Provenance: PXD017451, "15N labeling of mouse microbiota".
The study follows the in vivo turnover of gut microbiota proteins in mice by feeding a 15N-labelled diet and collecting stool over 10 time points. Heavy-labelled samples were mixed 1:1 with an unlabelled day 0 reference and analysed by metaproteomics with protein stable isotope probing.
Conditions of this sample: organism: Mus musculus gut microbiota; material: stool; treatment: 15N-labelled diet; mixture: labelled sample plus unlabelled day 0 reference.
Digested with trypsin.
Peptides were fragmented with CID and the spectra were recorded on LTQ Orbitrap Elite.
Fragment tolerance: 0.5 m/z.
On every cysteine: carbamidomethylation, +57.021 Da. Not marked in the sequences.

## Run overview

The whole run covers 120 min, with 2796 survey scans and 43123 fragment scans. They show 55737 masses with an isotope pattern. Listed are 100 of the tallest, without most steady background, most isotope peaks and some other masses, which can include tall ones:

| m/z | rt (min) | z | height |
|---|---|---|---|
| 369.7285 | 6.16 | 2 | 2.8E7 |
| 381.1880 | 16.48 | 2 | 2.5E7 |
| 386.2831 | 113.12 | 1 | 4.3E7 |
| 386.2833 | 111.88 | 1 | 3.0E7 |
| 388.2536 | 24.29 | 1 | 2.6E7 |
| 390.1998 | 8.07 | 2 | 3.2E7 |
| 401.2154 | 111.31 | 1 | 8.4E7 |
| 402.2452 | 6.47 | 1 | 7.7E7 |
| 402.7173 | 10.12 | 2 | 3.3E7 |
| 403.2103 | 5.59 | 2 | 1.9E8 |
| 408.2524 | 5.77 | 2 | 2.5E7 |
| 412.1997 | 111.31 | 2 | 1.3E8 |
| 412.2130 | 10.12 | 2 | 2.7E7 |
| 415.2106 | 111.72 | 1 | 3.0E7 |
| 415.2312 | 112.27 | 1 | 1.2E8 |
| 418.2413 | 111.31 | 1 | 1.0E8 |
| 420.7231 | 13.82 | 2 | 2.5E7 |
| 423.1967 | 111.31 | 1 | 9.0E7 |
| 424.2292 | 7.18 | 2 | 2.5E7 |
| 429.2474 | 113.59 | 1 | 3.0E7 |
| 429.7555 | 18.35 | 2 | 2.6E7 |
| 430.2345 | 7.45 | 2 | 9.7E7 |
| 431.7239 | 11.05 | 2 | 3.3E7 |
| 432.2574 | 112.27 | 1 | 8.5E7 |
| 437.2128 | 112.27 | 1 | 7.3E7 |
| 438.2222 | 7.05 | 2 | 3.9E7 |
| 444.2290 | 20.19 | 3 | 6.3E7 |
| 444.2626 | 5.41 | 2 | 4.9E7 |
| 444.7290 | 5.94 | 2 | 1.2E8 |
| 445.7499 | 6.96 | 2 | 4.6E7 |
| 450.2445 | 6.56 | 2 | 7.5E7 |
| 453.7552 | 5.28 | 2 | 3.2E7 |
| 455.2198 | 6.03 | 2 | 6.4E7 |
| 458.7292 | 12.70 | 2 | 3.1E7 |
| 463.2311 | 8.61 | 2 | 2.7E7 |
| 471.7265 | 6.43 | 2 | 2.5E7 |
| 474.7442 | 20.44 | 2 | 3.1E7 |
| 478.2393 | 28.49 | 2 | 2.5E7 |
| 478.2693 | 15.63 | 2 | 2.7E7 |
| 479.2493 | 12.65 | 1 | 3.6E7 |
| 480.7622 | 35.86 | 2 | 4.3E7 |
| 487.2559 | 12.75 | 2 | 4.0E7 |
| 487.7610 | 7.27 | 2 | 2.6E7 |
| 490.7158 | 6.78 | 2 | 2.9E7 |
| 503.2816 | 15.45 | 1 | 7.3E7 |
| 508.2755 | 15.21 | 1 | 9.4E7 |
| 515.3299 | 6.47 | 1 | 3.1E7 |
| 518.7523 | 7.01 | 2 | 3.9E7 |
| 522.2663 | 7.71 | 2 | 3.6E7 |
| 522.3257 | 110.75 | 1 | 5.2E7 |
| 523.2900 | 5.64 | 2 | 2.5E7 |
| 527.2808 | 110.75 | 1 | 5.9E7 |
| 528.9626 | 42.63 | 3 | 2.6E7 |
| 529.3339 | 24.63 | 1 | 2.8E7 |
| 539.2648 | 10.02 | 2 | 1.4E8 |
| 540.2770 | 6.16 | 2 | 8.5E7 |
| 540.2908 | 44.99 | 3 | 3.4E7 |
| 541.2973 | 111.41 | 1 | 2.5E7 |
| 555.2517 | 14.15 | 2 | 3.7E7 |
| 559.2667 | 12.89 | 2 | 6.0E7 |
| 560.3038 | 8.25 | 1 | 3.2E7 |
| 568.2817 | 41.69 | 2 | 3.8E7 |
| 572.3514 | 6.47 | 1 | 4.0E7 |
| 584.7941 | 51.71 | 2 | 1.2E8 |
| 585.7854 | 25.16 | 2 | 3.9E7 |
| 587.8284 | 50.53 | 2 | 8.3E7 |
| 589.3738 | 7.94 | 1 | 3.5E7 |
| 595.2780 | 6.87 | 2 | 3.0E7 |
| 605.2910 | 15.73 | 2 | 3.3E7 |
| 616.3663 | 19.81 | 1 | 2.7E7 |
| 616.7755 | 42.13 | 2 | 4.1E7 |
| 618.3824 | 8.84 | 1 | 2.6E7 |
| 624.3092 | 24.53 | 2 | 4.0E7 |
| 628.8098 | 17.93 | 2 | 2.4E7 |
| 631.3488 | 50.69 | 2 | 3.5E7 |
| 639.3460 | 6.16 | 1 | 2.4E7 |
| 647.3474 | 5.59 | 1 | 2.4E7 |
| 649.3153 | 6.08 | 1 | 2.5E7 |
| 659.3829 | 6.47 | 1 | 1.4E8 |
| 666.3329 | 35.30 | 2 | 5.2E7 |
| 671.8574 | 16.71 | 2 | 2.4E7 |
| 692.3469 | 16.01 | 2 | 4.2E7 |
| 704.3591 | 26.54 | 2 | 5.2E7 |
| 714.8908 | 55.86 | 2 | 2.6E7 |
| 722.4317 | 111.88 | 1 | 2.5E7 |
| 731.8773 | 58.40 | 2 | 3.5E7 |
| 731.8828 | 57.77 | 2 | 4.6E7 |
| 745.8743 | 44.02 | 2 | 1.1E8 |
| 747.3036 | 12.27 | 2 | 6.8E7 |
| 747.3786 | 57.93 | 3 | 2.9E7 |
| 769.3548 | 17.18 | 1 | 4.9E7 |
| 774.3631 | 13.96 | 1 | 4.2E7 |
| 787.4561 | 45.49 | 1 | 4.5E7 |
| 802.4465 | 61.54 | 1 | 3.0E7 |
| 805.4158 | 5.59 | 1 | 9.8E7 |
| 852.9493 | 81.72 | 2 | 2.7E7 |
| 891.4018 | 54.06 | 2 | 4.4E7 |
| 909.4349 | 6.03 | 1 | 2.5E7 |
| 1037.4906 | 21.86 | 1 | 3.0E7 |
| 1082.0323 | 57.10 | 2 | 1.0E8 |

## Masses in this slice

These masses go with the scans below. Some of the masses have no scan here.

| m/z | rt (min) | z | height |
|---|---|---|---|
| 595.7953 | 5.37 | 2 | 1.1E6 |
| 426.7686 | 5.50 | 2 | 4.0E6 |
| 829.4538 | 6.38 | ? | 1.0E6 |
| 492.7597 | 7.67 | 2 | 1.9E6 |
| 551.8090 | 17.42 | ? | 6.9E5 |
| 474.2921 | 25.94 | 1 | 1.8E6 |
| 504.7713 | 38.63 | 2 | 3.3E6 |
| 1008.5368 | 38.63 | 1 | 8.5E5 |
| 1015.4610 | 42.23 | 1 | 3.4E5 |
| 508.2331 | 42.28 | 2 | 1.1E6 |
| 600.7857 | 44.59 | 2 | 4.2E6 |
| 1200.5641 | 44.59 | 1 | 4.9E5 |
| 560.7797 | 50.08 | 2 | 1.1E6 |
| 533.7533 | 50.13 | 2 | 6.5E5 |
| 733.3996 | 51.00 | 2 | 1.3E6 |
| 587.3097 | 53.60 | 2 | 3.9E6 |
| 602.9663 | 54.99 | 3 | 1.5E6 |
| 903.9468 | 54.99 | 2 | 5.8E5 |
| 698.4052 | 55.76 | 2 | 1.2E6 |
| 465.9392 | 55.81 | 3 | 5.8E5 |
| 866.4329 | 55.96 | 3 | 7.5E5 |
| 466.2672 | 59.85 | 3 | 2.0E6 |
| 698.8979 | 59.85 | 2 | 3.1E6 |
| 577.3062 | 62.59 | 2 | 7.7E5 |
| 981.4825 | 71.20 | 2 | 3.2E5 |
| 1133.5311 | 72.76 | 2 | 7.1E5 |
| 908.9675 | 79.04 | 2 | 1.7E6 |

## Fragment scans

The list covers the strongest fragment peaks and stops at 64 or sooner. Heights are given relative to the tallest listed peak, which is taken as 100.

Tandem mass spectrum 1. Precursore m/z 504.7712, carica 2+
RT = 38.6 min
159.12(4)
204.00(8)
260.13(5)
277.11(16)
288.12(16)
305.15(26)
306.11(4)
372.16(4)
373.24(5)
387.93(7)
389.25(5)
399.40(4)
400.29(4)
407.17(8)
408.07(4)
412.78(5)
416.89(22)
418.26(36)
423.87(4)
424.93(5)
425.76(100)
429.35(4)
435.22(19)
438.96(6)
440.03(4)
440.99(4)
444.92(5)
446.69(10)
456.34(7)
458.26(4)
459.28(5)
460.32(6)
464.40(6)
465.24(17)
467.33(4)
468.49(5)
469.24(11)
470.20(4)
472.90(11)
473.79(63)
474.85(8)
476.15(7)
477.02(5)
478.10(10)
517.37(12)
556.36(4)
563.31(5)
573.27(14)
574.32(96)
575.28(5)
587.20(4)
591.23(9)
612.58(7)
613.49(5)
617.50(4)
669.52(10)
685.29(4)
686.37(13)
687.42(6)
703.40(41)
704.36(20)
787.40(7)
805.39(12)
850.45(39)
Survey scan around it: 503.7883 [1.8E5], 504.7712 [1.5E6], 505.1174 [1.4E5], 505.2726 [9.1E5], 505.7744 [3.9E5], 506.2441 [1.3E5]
Putative peptide: GTFEGVLTGK
Probability: 0.99
Could also be: -
Peak assignments: b2 159.12; b3-H2O or y3-NH3 288.12; y3 305.15; y4-H2O 400.29; a4 407.17; y8-H2O++ 416.89; y4 418.26; y8++ 425.76; b4 435.22; y5 517.37; y6-H2O 556.36; a6 563.31; b6-H2O 573.27; y6 574.32; y6 iso1 575.28; b6 591.23; y7-H2O 685.29; b7-H2O or y7-NH3 686.37; y7 703.40; b7 704.36; b8-H2O 787.40; b8 805.39; y8 850.45

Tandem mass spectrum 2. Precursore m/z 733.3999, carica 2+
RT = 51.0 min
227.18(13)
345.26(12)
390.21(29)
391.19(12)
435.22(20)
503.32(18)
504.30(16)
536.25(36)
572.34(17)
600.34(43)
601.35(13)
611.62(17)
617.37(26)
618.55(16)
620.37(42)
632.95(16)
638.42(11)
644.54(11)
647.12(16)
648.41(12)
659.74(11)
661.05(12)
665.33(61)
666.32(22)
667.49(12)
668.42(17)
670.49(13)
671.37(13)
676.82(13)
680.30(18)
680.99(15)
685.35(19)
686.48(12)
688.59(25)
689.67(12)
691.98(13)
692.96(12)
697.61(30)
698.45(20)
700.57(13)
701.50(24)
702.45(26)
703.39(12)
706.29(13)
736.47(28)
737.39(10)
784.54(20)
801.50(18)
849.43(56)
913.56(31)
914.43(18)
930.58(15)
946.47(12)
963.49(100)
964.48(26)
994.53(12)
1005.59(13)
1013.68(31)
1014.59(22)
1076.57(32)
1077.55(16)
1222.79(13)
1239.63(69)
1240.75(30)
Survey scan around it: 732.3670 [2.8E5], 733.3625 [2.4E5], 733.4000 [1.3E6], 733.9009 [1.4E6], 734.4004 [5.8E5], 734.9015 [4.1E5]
Putative peptide: IIYLNLAETNSSK
Probability: 0.99
Could also be: -
Peak assignments: b2 227.18; b3 390.21; y4 435.22; b4 503.32; y5 536.25; b5-NH3 600.34; b5-NH3 iso1 601.35; b5 617.37; y11++ 620.37; y6 665.33; y6 iso1 666.32; y12++ 676.82; a6 702.45; y7 736.47; y7 iso1 737.39; b7-NH3 784.54; b7 801.50; y8 849.43; b8-NH3 913.56; b8-NH3 iso1 914.43; b8 930.58; y9-NH3 946.47; y9 963.49; y9 iso1 964.48; y10 1076.57; y10 iso1 1077.55; y11 1239.63; y11 iso1 1240.75

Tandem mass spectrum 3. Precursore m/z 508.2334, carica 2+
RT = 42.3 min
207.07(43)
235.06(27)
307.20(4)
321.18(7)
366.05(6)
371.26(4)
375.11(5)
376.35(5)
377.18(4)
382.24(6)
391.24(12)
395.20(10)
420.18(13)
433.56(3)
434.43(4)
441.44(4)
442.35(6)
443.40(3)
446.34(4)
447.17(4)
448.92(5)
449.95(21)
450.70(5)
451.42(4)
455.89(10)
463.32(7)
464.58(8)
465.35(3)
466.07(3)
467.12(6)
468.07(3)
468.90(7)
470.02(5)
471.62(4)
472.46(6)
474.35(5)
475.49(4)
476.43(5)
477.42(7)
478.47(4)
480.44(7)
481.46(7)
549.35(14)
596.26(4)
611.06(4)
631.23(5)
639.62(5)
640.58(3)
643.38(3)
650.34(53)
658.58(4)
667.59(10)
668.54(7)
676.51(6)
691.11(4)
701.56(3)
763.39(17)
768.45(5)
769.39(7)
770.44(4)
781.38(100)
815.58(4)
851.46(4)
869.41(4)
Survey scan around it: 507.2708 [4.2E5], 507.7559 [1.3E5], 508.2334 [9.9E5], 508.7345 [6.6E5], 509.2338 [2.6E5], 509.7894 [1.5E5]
Putative peptide: SFMTELCK
Probability: 0.99
Could also be: -
Peak assignments: a2 207.07; b2 235.06; y2 307.20; b3 366.05; y6++ 391.24; y3 420.18; y7-H2O++ 455.89; b4 467.12; y4 549.35; b5 596.26; y5 650.34; y6-H2O 763.39; y6 781.38; b7 869.41

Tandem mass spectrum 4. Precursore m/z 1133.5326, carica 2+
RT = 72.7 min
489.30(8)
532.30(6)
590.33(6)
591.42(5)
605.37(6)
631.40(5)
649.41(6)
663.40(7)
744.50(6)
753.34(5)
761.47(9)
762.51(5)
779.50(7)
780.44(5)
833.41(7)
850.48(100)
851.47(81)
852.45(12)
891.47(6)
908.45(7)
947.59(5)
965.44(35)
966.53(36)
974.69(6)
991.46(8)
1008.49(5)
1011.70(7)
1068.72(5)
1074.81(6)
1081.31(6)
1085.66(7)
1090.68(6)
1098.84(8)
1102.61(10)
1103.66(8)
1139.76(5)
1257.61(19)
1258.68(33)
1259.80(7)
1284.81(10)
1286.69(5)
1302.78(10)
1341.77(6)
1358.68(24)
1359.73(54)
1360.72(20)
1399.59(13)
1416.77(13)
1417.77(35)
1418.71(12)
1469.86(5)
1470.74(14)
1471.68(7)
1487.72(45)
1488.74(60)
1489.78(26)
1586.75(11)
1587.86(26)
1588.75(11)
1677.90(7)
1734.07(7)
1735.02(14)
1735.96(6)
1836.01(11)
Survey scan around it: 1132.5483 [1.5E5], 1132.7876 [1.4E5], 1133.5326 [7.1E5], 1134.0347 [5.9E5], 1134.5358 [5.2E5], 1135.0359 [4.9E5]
Putative peptide: INGFTFVETEYDPYTNEVK
Probability: 0.99
Could also be: -
Peak assignments: y4 489.30; y5 590.33; b6-NH3 663.40; y12++ 744.50; y6 753.34; b7-H2O 761.47; b7 779.50; y7-NH3 833.41; y7 850.48; b8-NH3 891.47; b8 908.45; y8-H2O 947.59; y8 965.44; y16++ or b9-H2O 991.46; y10 1257.61; y11-NH3 1341.77; y11 1358.68; b12-NH3 1399.59; b12 1416.77; y12-NH3 1470.74; y12-NH3 iso1 1471.68; y12 1487.72; y13 1586.75

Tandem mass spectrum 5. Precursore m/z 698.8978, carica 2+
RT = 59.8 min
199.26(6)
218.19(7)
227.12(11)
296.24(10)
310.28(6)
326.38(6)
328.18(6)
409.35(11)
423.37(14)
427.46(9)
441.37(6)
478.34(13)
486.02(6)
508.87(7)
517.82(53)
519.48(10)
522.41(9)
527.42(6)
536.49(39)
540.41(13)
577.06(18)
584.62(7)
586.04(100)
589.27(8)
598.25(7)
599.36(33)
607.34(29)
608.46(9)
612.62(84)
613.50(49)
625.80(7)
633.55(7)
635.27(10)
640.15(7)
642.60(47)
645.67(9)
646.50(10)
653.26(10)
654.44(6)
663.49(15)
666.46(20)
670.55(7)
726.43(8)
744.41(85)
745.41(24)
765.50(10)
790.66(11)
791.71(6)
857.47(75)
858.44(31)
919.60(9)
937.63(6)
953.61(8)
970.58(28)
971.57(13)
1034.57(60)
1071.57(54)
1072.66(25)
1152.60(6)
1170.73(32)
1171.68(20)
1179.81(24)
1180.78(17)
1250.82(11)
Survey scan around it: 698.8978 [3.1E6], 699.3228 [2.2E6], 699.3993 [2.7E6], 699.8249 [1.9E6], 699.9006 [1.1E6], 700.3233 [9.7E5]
Putative peptide: ILVTLLHEMQ(+0.98)AK
Probability: 0.95
Could also be: -
Peak assignments: a2 199.26; y2 218.19; b2 227.12; b3 326.38; b4-H2O 409.35; b4 427.46; y4 478.34; y8++ 486.02; b5-H2O 522.41; y9-H2O++ 527.42; y9++ 536.49; b5 540.41; y10-H2O++ 577.06; y10++ 586.04; y5-H2O 589.27; y5 607.34; y5 iso1 608.46; y11-H2O++ 633.55; y11++ 642.60; y6-H2O 726.43; y6 744.41; y6 iso1 745.41; b7 790.66; b7 iso1 791.71; y7 857.47; y7 iso1 858.44; b8 919.60; y8-NH3 953.61; y8 970.58; y8 iso1 971.57; y9 1071.57; y9 iso1 1072.66; y10-H2O 1152.60; y10 1170.73; y10 iso1 1171.68; b10 1179.81; b10 iso1 1180.78; b11 1250.82

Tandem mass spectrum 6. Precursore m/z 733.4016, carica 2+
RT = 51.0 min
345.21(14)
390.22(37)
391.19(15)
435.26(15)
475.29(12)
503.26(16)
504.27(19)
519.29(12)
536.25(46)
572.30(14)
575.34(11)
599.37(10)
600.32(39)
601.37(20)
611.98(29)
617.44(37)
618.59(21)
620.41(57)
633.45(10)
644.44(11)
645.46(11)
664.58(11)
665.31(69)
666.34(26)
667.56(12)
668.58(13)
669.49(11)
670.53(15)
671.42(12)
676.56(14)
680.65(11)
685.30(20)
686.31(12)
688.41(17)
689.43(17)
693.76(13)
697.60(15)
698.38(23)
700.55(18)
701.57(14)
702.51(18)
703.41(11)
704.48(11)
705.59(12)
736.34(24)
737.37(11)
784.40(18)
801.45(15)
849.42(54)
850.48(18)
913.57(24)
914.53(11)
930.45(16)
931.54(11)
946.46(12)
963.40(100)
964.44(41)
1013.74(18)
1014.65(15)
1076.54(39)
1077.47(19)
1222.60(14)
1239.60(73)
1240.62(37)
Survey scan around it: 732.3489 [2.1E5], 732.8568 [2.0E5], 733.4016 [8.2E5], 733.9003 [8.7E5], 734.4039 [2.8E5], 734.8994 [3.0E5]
The same precursor as scan 2 and at about the same time. Recurring here: that scan's y5, y6, y7, y8, y9, y10, y11 and y11++.
Putative peptide: IIYLNLAETNSSK
Probability: 0.99
Could also be: -
Peak assignments: b3 390.22; y4 435.26; a4 475.29; b4 503.26; y5 536.25; b5-H2O 599.37; b5-NH3 600.32; b5-NH3 iso1 601.37; b5 617.44; y11++ 620.41; y6 665.31; y6 iso1 666.34; y7 736.34; y7 iso1 737.37; b7-NH3 784.40; b7 801.45; y8 849.42; y8 iso1 850.48; b8-NH3 913.57; b8-NH3 iso1 914.53; b8 930.45; b8 iso1 931.54; y9-NH3 946.46; y9 963.40; y9 iso1 964.44; y10 1076.54; y10 iso1 1077.47; y11-NH3 1222.60; y11 1239.60; y11 iso1 1240.62

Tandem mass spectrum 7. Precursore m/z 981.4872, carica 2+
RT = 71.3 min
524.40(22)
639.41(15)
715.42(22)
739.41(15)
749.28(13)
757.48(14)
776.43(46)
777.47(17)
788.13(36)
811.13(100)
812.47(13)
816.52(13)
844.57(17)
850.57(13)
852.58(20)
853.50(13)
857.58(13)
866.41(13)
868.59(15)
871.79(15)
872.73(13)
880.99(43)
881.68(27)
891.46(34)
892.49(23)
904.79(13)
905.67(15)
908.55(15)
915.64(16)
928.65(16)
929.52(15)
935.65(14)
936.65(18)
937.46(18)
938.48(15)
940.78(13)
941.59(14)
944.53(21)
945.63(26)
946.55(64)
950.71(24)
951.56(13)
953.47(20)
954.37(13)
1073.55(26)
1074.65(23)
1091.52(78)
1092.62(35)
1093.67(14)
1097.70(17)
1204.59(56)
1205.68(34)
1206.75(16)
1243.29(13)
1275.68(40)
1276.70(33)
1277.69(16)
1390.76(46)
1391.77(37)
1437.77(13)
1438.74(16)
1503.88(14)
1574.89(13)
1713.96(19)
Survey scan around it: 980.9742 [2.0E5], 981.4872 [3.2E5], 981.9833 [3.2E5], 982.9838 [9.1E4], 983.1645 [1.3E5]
Putative peptide: SLGEALDALEADHDYLTK with an M+1 precursor
Probability: 0.90
Could also be: -
Peak assignments: y4 524.40; y5 639.41; b8-H2O 739.41; b8 757.48; y6 776.43; y6 iso1 777.47; y14++ 788.13; y15++ or b9-H2O 852.58; b16++ 857.58; y16++ 880.99; y7 891.46; y7 iso1 892.49; y17++ 937.46; y8-H2O 944.53; y9-H2O 1073.55; y9 1091.52; y9 iso1 1092.62; y10 1204.59; y10 iso1 1205.68; y11 1275.68; y11 iso1 1276.70; y12 1390.76; y12 iso1 1391.77; b14 1437.77; y13 1503.88; y14 1574.89; b16 1713.96

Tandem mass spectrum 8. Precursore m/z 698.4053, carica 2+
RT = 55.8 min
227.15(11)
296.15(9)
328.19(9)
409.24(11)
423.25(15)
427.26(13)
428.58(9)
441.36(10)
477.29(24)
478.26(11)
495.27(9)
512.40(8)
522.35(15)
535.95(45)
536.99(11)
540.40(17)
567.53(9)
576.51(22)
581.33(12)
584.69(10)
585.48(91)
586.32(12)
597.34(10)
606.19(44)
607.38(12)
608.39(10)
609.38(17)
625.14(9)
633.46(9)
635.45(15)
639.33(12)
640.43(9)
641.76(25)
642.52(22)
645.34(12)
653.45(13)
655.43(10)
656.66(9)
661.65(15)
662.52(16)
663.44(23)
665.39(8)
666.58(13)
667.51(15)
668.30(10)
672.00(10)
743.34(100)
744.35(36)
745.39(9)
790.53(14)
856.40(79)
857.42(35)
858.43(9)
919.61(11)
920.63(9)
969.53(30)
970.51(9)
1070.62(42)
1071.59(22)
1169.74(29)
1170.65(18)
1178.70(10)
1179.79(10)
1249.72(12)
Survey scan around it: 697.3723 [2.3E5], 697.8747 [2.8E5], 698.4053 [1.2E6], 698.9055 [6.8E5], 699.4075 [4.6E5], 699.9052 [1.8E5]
Relative to scan 5, the neutral mass is about 0.98 Da lighter. Recurring here: that scan's b2, b4, b5, b7 and b8.
Putative peptide: ILVTLLHEMQAK
Probability: 0.99
Could also be: -
Peak assignments: b2 227.15; y3-H2O 328.19; b4-H2O 409.24; b4 427.26; y4 477.29; a5 512.40; b5-H2O 522.35; y9++ 535.95; b5 540.40; y10++ 585.48; y5 606.19; y5 iso1 607.38; b6-H2O 635.45; b6 653.45; y6 743.34; y6 iso1 744.35; b7 790.53; y7 856.40; y7 iso1 857.42; b8 919.61; y8 969.53; y8 iso1 970.51; y9 1070.62; y9 iso1 1071.59; y10 1169.74; y10 iso1 1170.65; b10 1178.70; b11 1249.72

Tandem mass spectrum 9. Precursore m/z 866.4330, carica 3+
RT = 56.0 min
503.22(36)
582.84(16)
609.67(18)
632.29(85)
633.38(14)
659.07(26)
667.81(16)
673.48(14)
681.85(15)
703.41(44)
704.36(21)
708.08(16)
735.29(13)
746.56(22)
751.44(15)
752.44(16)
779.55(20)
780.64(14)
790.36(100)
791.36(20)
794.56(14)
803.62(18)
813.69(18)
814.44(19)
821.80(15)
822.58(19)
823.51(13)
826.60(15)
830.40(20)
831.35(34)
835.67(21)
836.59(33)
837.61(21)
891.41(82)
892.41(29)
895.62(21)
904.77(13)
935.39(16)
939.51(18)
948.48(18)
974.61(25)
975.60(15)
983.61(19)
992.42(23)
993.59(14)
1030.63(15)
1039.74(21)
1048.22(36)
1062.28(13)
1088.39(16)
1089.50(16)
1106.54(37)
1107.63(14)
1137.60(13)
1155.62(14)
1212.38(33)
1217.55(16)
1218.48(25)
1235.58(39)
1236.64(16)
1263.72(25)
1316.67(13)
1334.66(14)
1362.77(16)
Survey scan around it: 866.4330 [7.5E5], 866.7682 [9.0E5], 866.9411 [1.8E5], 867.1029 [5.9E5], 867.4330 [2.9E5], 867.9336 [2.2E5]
Putative peptide: LEHTINNLDNVVENTTSAESQIR
Probability: 0.99
Could also be: -
Peak assignments: y4 503.22; b10++ 582.84; y5 632.29; y5 iso1 633.38; y12++ 667.81; b12++ 681.85; y6 703.41; y6 iso1 704.36; b13++ 746.56; y7 790.36; y7 iso1 791.36; b14++ 803.62; y8 891.41; y8 iso1 892.41; b8 935.39; b18++ 983.61; y9 992.42; y9 iso1 993.59; b19++ 1048.22; y10 1106.54; y10 iso1 1107.63; b21++ 1155.62; b22++ 1212.38; y11-NH3 1218.48; y11 1235.58; y11 iso1 1236.64; y12 1334.66

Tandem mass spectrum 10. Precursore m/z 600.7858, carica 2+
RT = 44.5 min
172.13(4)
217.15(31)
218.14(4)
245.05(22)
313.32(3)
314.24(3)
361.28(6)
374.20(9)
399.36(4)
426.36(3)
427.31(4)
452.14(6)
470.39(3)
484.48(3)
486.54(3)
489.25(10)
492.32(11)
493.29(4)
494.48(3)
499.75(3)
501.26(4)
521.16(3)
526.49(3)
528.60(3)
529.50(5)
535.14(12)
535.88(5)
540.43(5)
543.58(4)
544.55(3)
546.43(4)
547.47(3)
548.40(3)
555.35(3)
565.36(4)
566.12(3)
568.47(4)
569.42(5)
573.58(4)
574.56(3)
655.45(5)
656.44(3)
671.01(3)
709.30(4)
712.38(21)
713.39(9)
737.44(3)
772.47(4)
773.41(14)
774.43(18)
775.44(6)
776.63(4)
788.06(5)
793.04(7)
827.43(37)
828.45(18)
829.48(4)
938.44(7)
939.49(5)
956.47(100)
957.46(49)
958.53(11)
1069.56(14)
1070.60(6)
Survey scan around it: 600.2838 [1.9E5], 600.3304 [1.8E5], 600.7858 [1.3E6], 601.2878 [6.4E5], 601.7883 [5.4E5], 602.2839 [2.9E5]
Putative peptide: MLEDGYMTIK
Probability: 0.99
Could also be: -
Peak assignments: a2 217.15; b2 245.05; y3 361.28; b3 374.20; b4 489.25; y4 492.32; y4 iso1 493.29; y9++ 535.14; y5 655.45; y5 iso1 656.44; b6 709.30; y6 712.38; y6 iso1 713.39; y7 827.43; y7 iso1 828.45; y8-H2O 938.44; y8 956.47; y8 iso1 957.46; y9 1069.56; y9 iso1 1070.60

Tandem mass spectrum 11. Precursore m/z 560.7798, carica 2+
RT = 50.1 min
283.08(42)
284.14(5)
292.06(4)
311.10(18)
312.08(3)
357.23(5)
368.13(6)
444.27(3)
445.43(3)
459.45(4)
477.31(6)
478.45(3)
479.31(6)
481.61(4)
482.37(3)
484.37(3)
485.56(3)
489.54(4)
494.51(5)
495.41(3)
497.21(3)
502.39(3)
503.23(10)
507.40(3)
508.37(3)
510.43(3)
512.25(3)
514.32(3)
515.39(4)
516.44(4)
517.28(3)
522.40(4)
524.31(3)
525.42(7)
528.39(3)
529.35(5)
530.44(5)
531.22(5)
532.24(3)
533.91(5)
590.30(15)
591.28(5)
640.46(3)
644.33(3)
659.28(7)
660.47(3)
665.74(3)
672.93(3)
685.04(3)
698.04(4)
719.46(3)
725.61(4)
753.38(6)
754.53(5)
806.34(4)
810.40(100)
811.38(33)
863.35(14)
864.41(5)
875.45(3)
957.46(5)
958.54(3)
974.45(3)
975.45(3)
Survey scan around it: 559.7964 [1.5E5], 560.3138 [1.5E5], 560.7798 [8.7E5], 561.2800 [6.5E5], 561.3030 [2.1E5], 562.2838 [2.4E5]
Putative peptide: YFGYLCAVK
Probability: 0.99
Could also be: -
Peak assignments: a2 283.08; b2 311.10; b3 368.13; y4 477.31; a4 503.23; b4 531.22; y5 590.30; y5 iso1 591.28; b5 644.33; y6 753.38; y7 810.40; y7 iso1 811.38; b7 875.45; y8 957.46; y8 iso1 958.54; b8 974.45

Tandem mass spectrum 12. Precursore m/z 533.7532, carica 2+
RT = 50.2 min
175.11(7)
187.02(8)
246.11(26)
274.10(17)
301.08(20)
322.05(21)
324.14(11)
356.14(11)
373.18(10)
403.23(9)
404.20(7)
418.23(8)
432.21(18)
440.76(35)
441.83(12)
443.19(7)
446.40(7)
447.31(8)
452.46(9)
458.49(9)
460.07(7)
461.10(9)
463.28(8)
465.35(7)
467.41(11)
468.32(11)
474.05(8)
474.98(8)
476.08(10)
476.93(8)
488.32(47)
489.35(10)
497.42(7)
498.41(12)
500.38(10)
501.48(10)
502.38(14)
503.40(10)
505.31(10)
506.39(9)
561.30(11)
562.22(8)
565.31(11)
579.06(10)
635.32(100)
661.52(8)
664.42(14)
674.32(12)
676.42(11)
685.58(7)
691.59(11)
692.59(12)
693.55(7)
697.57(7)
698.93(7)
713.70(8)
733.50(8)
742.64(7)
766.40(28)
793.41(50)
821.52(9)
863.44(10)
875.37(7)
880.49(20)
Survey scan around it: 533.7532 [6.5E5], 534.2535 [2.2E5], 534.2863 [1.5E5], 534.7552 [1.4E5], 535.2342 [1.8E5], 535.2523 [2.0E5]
Putative peptide: N(+0.98)ANMFDVVR
Probability: 0.98
Could also be: -
Peak assignments: y1 175.11; b2 187.02; y2 274.10; b3 301.08; y3 373.18; b4 432.21; y7++ 440.76; y4 488.32; y4 iso1 489.35; b5-H2O 561.30; y5 635.32; y6 766.40; b7 793.41; y7-NH3 863.44; b8-NH3 875.37; y7 880.49

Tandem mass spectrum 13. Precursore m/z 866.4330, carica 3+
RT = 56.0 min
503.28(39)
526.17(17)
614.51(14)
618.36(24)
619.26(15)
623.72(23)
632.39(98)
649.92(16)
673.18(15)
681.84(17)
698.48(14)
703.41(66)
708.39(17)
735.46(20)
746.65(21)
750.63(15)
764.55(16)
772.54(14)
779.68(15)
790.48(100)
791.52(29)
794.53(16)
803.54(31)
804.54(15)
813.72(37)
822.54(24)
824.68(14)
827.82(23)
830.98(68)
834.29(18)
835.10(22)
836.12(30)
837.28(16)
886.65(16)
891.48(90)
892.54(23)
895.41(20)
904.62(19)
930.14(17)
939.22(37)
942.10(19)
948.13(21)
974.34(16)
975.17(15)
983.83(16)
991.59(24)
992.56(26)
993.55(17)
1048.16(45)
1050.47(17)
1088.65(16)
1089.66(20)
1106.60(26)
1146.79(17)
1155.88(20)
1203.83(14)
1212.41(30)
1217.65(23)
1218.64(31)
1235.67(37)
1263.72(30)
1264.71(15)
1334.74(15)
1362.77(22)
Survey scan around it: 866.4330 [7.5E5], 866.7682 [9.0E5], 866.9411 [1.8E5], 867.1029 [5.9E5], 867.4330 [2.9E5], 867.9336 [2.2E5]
The same precursor as scan 9 and at about the same time. The peaks in common include scan 9's y5, y6, y7, y8, y9, y10, y11 and y12.
Putative peptide: LEHTINNLDNVVENTTSAESQIR
Probability: 0.99
Could also be: -
Peak assignments: y4 503.28; y11++ 618.36; y5 632.39; b12++ 681.84; y6 703.41; b6 708.39; b13++ 746.65; y7 790.48; y7 iso1 791.52; b14-H2O++ or a7 794.53; b14++ 803.54; b7 822.54; y8 891.48; y8 iso1 892.54; b16++ 904.62; b17-H2O++ 939.22; b17++ 948.13; b18++ 983.83; y9 992.56; y9 iso1 993.55; b19++ 1048.16; y10 1106.60; b21++ 1155.88; b22++ 1212.41; y11 1235.67; b11 1263.72; b11 iso1 1264.71; y12 1334.74; b12 1362.77

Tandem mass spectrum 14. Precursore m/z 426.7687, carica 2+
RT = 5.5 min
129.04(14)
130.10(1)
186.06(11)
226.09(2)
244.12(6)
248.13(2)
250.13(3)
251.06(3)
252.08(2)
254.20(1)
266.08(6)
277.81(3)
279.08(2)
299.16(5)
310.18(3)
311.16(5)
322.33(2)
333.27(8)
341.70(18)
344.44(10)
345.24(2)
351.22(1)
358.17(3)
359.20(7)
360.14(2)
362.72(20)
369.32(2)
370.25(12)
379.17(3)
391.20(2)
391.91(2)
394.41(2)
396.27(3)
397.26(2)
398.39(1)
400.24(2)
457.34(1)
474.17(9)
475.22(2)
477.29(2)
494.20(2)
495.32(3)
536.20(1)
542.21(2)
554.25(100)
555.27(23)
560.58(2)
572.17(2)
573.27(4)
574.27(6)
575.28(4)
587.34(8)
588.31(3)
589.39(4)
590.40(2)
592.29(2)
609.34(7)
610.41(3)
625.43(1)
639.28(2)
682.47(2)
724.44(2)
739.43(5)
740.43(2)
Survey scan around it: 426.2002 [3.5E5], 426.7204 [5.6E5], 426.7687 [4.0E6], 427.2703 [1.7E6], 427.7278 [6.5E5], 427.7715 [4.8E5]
Putative peptide: LGKPVNPK
Probability: 0.99
Could also be: -
Peak assignments: y1-H2O 129.04; y2-H2O 226.09; y2 244.12; b3 299.16; y6++ 341.70; y3 358.17; y7++ 370.25; b4-NH3 379.17; b4 396.27; b5 495.32; y5 554.25; y5 iso1 555.27; b6 609.34; b6 iso1 610.41; y6 682.47; y7 739.43; y7 iso1 740.43

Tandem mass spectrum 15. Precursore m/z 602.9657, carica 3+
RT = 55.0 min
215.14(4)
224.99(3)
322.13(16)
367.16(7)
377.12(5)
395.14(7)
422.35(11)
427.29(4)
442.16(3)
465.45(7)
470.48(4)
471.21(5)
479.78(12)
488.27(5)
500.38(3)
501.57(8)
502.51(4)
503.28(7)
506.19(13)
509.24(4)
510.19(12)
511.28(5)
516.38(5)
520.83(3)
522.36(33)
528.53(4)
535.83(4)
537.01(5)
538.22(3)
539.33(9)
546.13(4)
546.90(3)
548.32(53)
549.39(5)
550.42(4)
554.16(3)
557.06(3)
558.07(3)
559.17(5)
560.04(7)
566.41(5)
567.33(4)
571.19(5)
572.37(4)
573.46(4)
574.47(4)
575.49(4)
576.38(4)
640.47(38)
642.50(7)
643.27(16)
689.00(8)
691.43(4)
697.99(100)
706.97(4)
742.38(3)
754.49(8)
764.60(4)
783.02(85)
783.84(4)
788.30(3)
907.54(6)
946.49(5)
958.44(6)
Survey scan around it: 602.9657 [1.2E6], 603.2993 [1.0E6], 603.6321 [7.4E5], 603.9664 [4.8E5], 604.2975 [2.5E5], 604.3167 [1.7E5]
Putative peptide: ELGLDAIHDTVHEMAR
Probability: 0.99
Could also be: -
Peak assignments: a2 215.14; y5++ 322.13; y3 377.12; y7++ 422.35; y8++ 479.78; y4 506.19; b5-H2O 510.19; b5-H2O iso1 511.28; y14+++ 522.36; y9++ 548.32; y11++ 640.47; y5 643.27; y12-H2O++ 689.00; y12++ 697.99; y6 742.38; y13++ 754.49; y14++ 783.02; y8 958.44

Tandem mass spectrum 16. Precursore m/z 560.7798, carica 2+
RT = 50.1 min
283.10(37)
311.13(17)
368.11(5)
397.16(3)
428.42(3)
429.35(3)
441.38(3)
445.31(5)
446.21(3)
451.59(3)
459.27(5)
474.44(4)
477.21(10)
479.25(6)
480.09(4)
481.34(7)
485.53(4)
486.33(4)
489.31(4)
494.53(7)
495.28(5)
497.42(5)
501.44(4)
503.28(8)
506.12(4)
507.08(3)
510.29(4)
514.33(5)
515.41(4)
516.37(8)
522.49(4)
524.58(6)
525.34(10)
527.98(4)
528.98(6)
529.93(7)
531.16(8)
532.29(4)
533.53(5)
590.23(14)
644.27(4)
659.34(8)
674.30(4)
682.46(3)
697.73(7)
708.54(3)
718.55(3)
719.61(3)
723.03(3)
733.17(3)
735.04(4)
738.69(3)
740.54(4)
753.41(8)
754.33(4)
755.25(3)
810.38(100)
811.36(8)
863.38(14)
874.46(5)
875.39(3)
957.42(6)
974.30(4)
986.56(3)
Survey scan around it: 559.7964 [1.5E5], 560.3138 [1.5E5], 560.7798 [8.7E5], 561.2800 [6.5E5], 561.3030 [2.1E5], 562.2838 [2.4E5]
Same precursor as scan 11 and at about the same time. The peaks in common include that scan's b4, b5, b7, y4, y5, y6, y7 and y8.
Putative peptide: YFGYLCAVK
Probability: 0.99
Could also be: -
Peak assignments: a2 283.10; b2 311.13; b3 368.11; y4 477.21; a4 503.28; b4 531.16; b4 iso1 532.29; y5 590.23; b5 644.27; y6 753.41; y6 iso1 754.33; y7 810.38; y7 iso1 811.36; b7 875.39; y8 957.42

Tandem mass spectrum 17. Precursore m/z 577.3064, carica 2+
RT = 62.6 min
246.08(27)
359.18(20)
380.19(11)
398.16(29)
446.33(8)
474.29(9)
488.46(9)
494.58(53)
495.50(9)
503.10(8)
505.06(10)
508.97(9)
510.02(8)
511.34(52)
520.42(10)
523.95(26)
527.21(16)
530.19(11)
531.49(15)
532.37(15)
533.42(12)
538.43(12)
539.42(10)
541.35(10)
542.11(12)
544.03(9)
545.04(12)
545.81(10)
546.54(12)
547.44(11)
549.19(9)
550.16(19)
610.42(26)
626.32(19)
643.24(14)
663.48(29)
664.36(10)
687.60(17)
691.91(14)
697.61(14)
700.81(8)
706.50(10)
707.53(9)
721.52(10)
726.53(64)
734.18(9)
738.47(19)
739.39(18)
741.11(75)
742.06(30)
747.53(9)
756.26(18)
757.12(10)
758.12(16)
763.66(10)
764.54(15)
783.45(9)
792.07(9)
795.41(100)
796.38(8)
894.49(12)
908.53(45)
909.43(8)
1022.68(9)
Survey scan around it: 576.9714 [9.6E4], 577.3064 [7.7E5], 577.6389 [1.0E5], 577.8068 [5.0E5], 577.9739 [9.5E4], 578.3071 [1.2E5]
Putative peptide: MNIGQVLEIH
Probability: 0.99
Could also be: -
Peak assignments: b2 246.08; b3 359.18; y3-H2O 380.19; y3 or b4-H2O 398.16; y4 511.34; b5-NH3 527.21; y5 610.42; b6-NH3 626.32; b6 643.24; y6 or b7-H2O 738.47; y7 795.41; y7 iso1 796.38; y8 908.53; y8 iso1 909.43; y9 1022.68

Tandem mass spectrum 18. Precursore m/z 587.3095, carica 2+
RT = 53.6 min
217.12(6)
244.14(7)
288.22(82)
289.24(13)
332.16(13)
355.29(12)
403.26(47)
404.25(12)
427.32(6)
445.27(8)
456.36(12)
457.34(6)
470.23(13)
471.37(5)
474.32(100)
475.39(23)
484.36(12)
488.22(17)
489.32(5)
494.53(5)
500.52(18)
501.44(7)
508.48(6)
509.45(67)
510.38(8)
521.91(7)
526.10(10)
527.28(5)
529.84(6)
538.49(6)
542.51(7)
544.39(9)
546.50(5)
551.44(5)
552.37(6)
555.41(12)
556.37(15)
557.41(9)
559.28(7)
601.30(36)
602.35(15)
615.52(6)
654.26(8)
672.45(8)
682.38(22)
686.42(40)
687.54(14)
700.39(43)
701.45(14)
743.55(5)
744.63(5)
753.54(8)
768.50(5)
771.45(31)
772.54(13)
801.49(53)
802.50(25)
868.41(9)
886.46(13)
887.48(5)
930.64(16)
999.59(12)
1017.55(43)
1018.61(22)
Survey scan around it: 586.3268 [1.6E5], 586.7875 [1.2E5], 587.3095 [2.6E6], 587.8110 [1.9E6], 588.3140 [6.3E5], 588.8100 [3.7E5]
Putative peptide: GVSEDIVADLR
Probability: 0.99
Could also be: -
Peak assignments: b3 244.14; y2 288.22; b4-H2O 355.29; y3 403.26; y3 iso1 404.25; y4-H2O 456.36; b5-H2O 470.23; b5-H2O iso1 471.37; y4 474.32; y4 iso1 475.39; b5 488.22; b5 iso1 489.32; y9++ 509.45; y5-H2O 555.41; y5-NH3 556.37; b6 601.30; b6 iso1 602.35; a7 672.45; b7-H2O 682.38; y6 686.42; y6 iso1 687.54; b7 700.39; b7 iso1 701.45; b8-H2O 753.54; b8 771.45; b8 iso1 772.54; y7 801.49; y7 iso1 802.50; b9-H2O 868.41; b9 886.46; b9 iso1 887.48; y8 930.64; b10 999.59; y9 1017.55; y9 iso1 1018.61

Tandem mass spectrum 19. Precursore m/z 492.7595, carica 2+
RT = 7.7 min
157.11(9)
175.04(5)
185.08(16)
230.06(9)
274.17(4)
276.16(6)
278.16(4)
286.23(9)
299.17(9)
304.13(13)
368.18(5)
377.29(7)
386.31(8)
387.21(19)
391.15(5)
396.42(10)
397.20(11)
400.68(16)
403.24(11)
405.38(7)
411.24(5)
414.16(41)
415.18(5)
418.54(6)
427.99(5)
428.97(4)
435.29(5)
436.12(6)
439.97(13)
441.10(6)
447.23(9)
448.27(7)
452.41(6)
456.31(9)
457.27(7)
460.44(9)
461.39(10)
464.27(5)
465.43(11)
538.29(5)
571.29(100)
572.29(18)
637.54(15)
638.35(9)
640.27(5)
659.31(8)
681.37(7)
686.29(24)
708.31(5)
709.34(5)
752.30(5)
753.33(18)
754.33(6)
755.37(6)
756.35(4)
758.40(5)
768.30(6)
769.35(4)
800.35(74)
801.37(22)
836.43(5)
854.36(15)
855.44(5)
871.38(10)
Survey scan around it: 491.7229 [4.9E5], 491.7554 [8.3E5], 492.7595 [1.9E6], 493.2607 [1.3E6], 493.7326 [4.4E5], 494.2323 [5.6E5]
Putative peptide: LANDPAVER
Probability: 0.99
Could also be: -
Peak assignments: a2 or y1-H2O 157.11; y1 175.04; b2 185.08; b3 299.17; y2 304.13; b4-NH3 397.20; y7++ 400.68; y3 403.24; b4 414.16; b4 iso1 415.18; y5 571.29; y5 iso1 572.29; b7 681.37; y6 686.29; y7 800.35; y7 iso1 801.37; y8-NH3 854.36; y8-NH3 iso1 855.44; y8 871.38

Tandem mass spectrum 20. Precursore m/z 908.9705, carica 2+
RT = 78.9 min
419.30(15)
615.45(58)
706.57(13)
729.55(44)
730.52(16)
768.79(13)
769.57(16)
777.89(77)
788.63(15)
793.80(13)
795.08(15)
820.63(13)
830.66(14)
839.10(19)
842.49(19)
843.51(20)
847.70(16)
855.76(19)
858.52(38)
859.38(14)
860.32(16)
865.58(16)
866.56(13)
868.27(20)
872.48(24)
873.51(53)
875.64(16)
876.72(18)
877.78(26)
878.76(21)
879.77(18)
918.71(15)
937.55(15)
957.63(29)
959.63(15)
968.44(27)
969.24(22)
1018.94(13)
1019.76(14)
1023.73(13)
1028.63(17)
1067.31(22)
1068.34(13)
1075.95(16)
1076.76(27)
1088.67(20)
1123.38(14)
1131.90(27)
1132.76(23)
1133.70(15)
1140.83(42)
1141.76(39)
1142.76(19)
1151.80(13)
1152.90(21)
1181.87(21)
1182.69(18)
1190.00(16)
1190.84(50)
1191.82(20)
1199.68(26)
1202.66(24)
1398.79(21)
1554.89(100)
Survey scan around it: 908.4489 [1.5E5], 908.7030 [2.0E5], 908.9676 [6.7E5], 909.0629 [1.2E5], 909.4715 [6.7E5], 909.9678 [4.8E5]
Putative peptide: EIDFLGNAVENPVRPF
Probability: 0.90
Could also be: -
Peak assignments: y3 419.30; y5 615.45; y6 729.55; b14++ 777.89; b8-H2O 842.49; b8-NH3 843.51; y7 858.52; y7 iso1 859.38; y8 957.63; b9 959.63; y9 1028.63; b10 1088.67; y11 1199.68; b11 1202.66; b13 1398.79; b14 1554.89

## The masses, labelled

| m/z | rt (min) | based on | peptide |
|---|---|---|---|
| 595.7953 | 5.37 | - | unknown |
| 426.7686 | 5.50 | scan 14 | LGKPVNPK |
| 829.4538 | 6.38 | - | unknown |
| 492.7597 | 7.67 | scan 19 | LANDPAVER |
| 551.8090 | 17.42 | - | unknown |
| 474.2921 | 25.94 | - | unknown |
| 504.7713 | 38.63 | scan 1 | GTFEGVLTGK |
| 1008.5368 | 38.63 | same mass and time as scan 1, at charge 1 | GTFEGVLTGK |
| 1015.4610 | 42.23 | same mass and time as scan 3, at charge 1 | SFMTELCK |
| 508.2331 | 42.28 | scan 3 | SFMTELCK |
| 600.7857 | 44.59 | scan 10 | MLEDGYMTIK |
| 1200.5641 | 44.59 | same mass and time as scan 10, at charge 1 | MLEDGYMTIK |
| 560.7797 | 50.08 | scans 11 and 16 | YFGYLCAVK |
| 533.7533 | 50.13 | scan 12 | N(+0.98)ANMFDVVR |
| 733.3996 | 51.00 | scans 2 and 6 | IIYLNLAETNSSK |
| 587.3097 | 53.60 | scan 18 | GVSEDIVADLR |
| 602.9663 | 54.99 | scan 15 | ELGLDAIHDTVHEMAR |
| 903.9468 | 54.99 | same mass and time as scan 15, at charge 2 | ELGLDAIHDTVHEMAR |
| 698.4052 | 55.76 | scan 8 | ILVTLLHEMQAK |
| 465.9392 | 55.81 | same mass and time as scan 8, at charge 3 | ILVTLLHEMQAK |
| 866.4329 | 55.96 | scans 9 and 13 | LEHTINNLDNVVENTTSAESQIR |
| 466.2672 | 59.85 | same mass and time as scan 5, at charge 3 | ILVTLLHEMQ(+0.98)AK |
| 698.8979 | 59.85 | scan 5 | ILVTLLHEMQ(+0.98)AK |
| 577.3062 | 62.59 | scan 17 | MNIGQVLEIH |
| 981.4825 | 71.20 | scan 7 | SLGEALDALEADHDYLTK with an M+1 precursor |
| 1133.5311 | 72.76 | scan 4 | INGFTFVETEYDPYTNEVK |
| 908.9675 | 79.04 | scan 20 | EIDFLGNAVENPVRPF |